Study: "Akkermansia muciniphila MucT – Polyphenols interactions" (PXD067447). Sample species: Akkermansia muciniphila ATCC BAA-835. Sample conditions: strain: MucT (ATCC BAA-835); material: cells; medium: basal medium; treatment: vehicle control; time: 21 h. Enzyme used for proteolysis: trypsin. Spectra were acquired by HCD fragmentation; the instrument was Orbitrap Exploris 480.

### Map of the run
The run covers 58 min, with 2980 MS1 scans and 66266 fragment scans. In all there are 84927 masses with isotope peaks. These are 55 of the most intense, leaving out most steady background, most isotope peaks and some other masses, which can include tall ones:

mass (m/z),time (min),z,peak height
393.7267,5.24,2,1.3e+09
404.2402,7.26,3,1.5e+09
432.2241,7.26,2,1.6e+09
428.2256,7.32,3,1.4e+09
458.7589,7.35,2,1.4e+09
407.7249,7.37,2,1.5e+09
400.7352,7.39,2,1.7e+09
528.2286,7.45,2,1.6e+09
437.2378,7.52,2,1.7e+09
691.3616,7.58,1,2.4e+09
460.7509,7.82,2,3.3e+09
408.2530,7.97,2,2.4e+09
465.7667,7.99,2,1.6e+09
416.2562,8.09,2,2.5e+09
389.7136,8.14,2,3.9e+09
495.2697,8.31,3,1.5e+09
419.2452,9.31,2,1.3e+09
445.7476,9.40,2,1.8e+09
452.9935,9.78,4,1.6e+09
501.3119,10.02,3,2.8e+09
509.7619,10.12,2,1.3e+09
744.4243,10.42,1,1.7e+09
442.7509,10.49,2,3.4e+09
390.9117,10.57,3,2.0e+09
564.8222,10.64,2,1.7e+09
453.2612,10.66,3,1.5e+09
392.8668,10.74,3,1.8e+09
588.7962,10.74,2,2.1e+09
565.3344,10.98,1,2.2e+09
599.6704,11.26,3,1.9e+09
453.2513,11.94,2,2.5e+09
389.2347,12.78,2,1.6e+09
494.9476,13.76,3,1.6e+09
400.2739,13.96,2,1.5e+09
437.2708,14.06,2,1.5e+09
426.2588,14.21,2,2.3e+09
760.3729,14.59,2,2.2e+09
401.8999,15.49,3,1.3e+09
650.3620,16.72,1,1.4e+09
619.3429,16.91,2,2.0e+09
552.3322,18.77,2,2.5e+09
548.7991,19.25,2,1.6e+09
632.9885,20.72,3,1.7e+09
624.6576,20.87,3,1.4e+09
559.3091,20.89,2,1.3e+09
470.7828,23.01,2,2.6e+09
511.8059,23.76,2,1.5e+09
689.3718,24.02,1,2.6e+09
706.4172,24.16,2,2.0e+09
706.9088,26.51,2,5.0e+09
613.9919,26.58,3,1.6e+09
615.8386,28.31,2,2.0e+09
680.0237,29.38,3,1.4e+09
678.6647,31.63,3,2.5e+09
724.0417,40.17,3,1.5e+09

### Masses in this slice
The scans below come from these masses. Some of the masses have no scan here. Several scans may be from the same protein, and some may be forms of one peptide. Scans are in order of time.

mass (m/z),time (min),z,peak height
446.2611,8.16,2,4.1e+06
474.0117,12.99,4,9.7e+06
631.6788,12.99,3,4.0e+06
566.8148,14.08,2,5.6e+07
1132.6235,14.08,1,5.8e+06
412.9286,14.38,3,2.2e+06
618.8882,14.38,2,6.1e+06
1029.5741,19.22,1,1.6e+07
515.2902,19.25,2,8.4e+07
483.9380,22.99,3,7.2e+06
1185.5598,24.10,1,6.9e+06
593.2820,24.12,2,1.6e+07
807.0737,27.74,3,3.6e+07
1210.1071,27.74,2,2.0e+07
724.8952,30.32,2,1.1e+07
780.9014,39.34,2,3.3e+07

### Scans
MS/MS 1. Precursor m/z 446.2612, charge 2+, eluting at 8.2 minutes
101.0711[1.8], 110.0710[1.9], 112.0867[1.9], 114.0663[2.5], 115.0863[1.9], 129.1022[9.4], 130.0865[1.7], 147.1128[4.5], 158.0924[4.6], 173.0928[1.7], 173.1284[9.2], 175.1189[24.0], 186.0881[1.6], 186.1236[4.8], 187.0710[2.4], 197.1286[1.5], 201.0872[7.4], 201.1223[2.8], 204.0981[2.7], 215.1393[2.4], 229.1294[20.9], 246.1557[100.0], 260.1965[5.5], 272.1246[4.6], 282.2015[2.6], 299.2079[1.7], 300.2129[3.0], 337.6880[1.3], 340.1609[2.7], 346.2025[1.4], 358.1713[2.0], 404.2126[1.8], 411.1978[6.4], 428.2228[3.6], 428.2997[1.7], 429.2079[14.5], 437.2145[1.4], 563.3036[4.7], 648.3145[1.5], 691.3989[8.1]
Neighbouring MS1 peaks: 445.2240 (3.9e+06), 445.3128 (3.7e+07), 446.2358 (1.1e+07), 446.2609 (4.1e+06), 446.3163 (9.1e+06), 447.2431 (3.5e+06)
Proposed peptide: SIKSSELK - 35%; else SLKSSELK - 35%; else other - 30%
Source protein: Enterotoxin (Amuc_0216, B2UMB0), if the peptide is right
Ion assignments for the leading candidate:
129.1022  y1-H2O
173.1284  a2
691.3989  y6
260.1965  y2
563.3036  y5
147.1128  y1
201.1223  b2
130.0865  y1-NH3
346.2025  y6++
337.6880  y6-NH3++

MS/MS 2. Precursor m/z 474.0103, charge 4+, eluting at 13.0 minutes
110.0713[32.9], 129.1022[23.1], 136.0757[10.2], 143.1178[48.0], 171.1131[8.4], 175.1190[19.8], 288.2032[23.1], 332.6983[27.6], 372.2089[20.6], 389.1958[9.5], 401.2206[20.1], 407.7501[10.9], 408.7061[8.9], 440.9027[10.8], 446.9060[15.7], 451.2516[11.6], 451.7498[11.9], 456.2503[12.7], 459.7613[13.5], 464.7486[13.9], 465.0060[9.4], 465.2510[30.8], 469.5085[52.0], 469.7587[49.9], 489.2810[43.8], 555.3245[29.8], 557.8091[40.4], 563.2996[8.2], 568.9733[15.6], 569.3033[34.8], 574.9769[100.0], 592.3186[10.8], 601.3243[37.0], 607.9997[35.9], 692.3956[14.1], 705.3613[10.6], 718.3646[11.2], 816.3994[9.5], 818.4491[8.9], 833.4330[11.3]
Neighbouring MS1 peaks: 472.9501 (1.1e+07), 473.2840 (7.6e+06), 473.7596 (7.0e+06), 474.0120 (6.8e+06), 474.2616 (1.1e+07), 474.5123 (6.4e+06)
Proposed peptide: AVLRDHSHYLRQELR - 99%
Source protein: Enterotoxin (Amuc_0216, B2UMB0)
Ion assignments:
574.9769  y13+++
469.5085  precursor-H2O++++
469.7587  precursor-NH3++++
143.1178  a2
489.2810  y7++
557.8091  y8++
601.3243  y9++
607.9997  y14+++
110.0713  imm H
555.3245  b5
288.2032  y2
372.2089  y8+++
401.2206  y9+++
175.1190  y1
446.9060  y10+++
456.2503  y14++++
718.3646  y11-H2O++
407.7501  y6++
592.3186  y9-H2O++
136.0757  imm Y
171.1131  b2

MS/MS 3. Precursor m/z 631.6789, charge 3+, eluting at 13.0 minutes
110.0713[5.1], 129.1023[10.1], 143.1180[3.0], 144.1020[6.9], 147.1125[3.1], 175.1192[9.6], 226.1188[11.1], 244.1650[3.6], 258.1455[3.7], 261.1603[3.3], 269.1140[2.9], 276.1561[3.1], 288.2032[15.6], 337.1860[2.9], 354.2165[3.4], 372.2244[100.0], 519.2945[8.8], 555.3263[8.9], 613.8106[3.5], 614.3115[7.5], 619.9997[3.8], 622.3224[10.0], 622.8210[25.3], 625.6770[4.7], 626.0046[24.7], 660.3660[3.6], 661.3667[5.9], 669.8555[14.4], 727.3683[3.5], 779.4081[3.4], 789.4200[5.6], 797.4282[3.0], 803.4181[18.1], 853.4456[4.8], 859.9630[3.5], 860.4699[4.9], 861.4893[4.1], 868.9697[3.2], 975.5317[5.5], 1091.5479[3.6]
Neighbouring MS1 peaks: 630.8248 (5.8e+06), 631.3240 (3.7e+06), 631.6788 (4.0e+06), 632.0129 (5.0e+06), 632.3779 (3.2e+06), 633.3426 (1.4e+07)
Same neutral mass as scan 2, at another charge and at about the same time. Recurring here: scan 2's b5, y1 and y2.
Proposed peptide: AVLRDHSHYLRQELR - 90%
Source protein: Enterotoxin (Amuc_0216, B2UMB0)
Ion assignments:
626.0046  precursor-NH3+++
803.4181  b13++
288.2032  y2
669.8555  y10++
175.1192  y1
555.3263  b5
110.0713  imm H
860.4699  b14++ isotope
853.4456  y13-NH3++
625.6770  precursor-H2O+++
727.3683  y11++
859.9630  b14++
143.1180  a2

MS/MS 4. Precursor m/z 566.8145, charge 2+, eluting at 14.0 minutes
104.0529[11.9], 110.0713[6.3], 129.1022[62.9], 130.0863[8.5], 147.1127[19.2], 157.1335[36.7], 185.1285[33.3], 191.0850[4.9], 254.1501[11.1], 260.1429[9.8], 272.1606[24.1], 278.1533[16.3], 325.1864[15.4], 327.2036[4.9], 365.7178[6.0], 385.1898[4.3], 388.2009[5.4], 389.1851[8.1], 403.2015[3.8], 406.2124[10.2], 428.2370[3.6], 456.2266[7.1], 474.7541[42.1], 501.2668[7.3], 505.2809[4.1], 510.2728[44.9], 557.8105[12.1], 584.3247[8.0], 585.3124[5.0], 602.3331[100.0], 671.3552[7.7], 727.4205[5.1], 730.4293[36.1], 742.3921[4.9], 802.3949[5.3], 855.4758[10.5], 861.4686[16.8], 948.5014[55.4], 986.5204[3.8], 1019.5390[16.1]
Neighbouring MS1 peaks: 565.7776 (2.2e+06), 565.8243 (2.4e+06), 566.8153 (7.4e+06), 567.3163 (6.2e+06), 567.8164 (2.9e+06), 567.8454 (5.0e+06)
Proposed peptide: LASMKPVQMK - 99%
Source protein: Enterotoxin (Amuc_0216, B2UMB0)
Ion assignments:
602.3331  y5
129.1022  y1-H2O
948.5014  y8
510.2728  y9++
474.7541  y8++
157.1335  a2
730.4293  y6
185.1285  b2
272.1606  b3
147.1127  y1
861.4686  y7
278.1533  y2
1019.5390  y9
325.1864  internal PVQ
557.8105  precursor-H2O++
104.0529  imm M
254.1501  b3-H2O
855.4758  b8
406.2124  y3
260.1429  y2-H2O
130.0863  y1-NH3
389.1851  y3-NH3
501.2668  y9-H2O++
456.2266  internal PVQM
365.7178  y6++
388.2009  y3-H2O
727.4205  b7
585.3124  y5-NH3
385.1898  b4-H2O
505.2809  y4
986.5204  b9
403.2015  b4
428.2370  b8++

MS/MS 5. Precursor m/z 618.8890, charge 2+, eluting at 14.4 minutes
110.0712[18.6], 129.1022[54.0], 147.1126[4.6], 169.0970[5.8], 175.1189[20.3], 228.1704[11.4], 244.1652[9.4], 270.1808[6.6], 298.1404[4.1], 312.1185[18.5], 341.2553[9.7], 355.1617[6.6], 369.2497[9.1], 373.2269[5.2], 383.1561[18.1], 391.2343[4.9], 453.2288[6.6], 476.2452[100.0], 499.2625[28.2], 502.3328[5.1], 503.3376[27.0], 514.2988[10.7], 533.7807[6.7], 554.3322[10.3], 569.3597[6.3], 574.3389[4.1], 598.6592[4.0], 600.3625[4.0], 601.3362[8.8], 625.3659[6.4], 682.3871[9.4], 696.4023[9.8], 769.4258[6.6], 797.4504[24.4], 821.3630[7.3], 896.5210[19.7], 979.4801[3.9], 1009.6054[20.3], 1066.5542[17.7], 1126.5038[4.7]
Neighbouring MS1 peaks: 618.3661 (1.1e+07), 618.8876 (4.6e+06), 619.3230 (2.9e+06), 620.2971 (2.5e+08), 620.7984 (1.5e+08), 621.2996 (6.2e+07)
Proposed peptide: VKLVTLQPNPK - 99%
Source protein: a variant or close relative of Enterotoxin (Amuc_0216, B2UMB0)
Ion assignments:
129.1022  y1-H2O
797.4504  y7
1009.6054  y9
896.5210  y8
228.1704  b2
696.4023  y6
341.2553  b3
244.1652  y2
147.1126  y1

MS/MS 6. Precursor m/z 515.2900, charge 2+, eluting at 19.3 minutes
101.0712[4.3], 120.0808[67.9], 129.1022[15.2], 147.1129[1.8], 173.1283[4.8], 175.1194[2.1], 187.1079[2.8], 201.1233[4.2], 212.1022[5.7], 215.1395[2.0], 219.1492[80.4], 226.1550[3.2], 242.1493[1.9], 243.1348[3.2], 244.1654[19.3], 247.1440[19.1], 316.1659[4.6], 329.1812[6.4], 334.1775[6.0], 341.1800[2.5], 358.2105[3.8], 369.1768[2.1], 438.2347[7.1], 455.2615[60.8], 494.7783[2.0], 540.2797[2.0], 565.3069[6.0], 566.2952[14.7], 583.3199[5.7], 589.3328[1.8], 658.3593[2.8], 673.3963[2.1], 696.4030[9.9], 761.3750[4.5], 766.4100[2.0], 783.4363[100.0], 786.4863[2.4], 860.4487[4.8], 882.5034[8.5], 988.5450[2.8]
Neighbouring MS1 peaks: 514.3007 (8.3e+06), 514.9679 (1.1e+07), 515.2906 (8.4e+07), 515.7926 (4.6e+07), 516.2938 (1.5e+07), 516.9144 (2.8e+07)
Proposed peptide: FVSLQPNPK - 99%
Source protein: Enterotoxin (Amuc_0216, B2UMB0)
Ion assignments:
783.4363  y7
219.1492  a2
120.0808  imm F
455.2615  y4
244.1654  y2
247.1440  b2
129.1022  y1-H2O
566.2952  y5-NH3
696.4030  y6
882.5034  y8
438.2347  y4-NH3
329.1812  internal SLQ
334.1775  b3
212.1022  internal PN
583.3199  y5
173.1283  internal SL-CO
316.1659  b3-H2O
101.0712  imm Q
201.1233  internal SL
358.2105  y3
226.1550  y2-H2O
187.1079  internal VS
341.1800  y3-NH3
766.4100  y7-NH3
242.1493  internal LQ
147.1129  y1

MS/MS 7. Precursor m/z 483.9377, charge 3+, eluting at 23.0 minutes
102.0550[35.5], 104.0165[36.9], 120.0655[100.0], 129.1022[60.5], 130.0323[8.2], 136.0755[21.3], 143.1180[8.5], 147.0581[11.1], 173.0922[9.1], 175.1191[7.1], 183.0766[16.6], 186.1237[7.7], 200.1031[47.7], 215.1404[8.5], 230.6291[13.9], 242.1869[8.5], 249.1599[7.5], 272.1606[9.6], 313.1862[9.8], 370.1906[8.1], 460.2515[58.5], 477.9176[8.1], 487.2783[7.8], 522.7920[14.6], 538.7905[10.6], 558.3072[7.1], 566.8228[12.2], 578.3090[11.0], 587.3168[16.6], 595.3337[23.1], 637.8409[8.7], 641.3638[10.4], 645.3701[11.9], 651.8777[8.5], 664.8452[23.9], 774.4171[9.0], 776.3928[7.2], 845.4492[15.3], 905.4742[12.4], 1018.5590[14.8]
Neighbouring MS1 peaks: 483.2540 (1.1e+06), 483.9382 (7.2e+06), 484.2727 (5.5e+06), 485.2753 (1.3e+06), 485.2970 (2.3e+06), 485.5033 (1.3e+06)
Proposed peptide: AVSATFQALNGTLR as its M+1 isotope - 35%; else other - 65%
Source protein: Enterotoxin (Amuc_0216, B2UMB0), if the peptide is right
Ion assignments:
587.3168  y11-H2O++
143.1180  a2
477.9176  precursor-NH3+++
186.1237  y3-H2O++
776.3928  b8
175.1191  y1

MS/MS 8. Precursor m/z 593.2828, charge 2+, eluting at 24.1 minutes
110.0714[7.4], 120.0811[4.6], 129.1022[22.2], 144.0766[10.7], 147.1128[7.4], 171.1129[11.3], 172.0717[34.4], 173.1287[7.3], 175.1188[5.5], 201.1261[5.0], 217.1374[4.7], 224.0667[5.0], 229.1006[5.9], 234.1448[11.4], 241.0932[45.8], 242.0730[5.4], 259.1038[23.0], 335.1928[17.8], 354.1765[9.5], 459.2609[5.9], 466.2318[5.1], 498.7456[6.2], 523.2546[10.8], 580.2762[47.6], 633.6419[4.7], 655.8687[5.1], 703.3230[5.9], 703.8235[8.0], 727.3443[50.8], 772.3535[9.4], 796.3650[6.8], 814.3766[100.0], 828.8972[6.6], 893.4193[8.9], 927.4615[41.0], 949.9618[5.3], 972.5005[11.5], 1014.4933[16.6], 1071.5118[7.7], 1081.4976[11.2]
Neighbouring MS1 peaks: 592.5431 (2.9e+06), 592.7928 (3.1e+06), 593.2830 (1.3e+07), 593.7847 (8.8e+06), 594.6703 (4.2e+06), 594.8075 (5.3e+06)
Proposed peptide: NGSLSFGGMTSK - 99%
Source protein: Enterotoxin (Amuc_0216, B2UMB0)
Ion assignments:
814.3766  y8
727.3443  y7
580.2762  y6
241.0932  b3-H2O
927.4615  y9
172.0717  b2
259.1038  b3
129.1022  y1-H2O
335.1928  y3
1014.4933  y10
234.1448  y2
523.2546  y5
144.0766  a2
354.1765  b4-H2O
1071.5118  y11
147.1128  y1
796.3650  y8-H2O
498.7456  y10-H2O++
466.2318  y4
120.0811  imm F

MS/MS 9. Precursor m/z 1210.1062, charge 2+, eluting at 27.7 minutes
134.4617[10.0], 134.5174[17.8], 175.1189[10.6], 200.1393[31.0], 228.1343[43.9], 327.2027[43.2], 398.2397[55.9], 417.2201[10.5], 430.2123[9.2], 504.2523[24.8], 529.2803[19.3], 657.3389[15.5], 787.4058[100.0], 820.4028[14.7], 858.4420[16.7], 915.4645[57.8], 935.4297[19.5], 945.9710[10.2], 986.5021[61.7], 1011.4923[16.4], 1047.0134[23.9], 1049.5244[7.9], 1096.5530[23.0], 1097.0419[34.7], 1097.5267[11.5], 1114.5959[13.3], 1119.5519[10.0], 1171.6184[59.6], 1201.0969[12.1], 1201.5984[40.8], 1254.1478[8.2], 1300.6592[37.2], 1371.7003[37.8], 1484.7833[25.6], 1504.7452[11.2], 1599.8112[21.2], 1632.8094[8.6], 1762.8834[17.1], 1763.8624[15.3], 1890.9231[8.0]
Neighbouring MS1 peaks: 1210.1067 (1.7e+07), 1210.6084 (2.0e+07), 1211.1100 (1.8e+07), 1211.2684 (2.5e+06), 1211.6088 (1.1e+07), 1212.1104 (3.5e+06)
Proposed peptide: NIVAMQYDLAEGKAGAPSVSGNAR - 99%
Source protein: Enterotoxin (Amuc_0216, B2UMB0)
Ion assignments:
787.4058  y8
986.5021  y11
1171.6184  y13
915.4645  y10
398.2397  b4
228.1343  b2
327.2027  b3
1201.5984  precursor-NH3++
1371.7003  y15
1300.6592  y14
200.1393  a2
1484.7833  y16
504.2523  y5
1047.0134  y21++
1599.8112  y17
935.4297  b8
529.2803  b5
1762.8834  y18
858.4420  y9
1011.4923  y20++
657.3389  b6
820.4028  b7
1114.5959  y12
1201.0969  precursor-H2O++
1504.7452  b14
175.1189  y1
417.2201  y4
945.9710  y19++
1119.5519  b10
430.2123  internal VAMQ
1632.8094  b16
1890.9231  y19

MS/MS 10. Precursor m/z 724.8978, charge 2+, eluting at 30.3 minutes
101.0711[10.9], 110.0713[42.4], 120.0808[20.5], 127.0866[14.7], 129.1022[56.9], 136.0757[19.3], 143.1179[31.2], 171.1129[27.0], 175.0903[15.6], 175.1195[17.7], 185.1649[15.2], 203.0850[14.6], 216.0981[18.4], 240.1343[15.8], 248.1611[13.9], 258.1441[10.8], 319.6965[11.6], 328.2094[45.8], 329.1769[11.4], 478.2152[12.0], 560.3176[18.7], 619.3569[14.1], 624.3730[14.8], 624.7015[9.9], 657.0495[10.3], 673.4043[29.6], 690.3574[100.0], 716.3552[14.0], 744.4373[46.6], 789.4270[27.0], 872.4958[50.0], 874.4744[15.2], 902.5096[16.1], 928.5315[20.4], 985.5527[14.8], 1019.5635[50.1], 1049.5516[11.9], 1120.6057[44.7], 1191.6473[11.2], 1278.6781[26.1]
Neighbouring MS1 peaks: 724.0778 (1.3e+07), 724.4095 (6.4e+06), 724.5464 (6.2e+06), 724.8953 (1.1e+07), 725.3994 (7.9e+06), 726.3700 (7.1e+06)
Proposed peptide: AVSATFQALNGTLR - 99%
Source protein: Enterotoxin (Amuc_0216, B2UMB0)
Ion assignments:
1019.5635  y9
872.4958  y8
744.4373  y7
1120.6057  y10
143.1179  a2
673.4043  y6
171.1129  b2
1278.6781  y12
120.0808  imm F
560.3176  y5
175.1195  y1
240.1343  b3-H2O
329.1769  b4
1191.6473  y11
101.0711  imm Q
258.1441  b3

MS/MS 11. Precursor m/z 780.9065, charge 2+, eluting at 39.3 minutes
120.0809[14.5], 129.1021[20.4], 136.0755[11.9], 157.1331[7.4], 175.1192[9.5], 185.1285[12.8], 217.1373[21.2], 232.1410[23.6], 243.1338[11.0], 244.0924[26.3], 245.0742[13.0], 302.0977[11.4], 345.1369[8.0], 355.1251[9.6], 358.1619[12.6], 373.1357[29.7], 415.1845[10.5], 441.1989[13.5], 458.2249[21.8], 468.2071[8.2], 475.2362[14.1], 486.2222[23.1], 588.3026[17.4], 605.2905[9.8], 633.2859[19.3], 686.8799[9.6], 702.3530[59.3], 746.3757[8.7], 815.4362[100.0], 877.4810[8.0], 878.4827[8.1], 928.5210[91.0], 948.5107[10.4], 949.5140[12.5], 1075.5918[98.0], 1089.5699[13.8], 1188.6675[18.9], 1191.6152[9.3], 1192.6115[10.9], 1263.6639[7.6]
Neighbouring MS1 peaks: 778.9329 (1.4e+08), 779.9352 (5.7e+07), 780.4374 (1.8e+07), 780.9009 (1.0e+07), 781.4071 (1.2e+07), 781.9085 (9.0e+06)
Proposed peptide: AGDELFIINLQDGR - 99%
Source protein: Enterotoxin (Amuc_0216, B2UMB0)
Ion assignments:
815.4362  y7
1075.5918  y9
928.5210  y8
702.3530  y6
373.1357  b4
244.0924  b3
232.1410  y2
486.2222  b5
458.2249  a5
633.2859  b6
1188.6675  y10
588.3026  y5
120.0809  imm F
358.1619  internal DEL
302.0977  internal GDE
243.1338  internal EL
415.1845  internal GDEL
605.2905  a6
355.1251  b4-H2O
175.1192  y1
746.3757  b7
468.2071  b5-H2O

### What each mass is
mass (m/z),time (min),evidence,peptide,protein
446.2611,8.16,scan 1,SIKSSELK (only a guess),"Enterotoxin (B2UMB0), if the peptide is right"
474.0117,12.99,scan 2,AVLRDHSHYLRQELR,Enterotoxin (B2UMB0)
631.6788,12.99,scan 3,AVLRDHSHYLRQELR,Enterotoxin (B2UMB0)
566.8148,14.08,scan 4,LASMKPVQMK,Enterotoxin (B2UMB0)
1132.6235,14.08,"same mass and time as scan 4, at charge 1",LASMKPVQMK,Enterotoxin (B2UMB0)
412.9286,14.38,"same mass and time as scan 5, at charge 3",VKLVTLQPNPK,a variant or close relative of Enterotoxin (B2UMB0)
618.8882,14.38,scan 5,VKLVTLQPNPK,a variant or close relative of Enterotoxin (B2UMB0)
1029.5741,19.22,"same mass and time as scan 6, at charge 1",FVSLQPNPK,Enterotoxin (B2UMB0)
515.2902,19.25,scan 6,FVSLQPNPK,Enterotoxin (B2UMB0)
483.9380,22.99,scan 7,AVSATFQALNGTLR as its M+1 isotope (only a guess),"Enterotoxin (B2UMB0), if the peptide is right"
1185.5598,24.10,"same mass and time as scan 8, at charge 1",NGSLSFGGMTSK,Enterotoxin (B2UMB0)
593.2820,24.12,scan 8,NGSLSFGGMTSK,Enterotoxin (B2UMB0)
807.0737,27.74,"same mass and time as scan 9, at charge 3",NIVAMQYDLAEGKAGAPSVSGNAR,Enterotoxin (B2UMB0)
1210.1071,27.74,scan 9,NIVAMQYDLAEGKAGAPSVSGNAR,Enterotoxin (B2UMB0)
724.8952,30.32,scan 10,AVSATFQALNGTLR,Enterotoxin (B2UMB0)
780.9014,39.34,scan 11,AGDELFIINLQDGR,Enterotoxin (B2UMB0)

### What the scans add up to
- Scans 2, 3, 4, 5, 6, 8, 9, 10 and 11: 8 peptides of Enterotoxin (Amuc_0216, B2UMB0) or of its close relatives. Scans 1 and 7 may belong here too.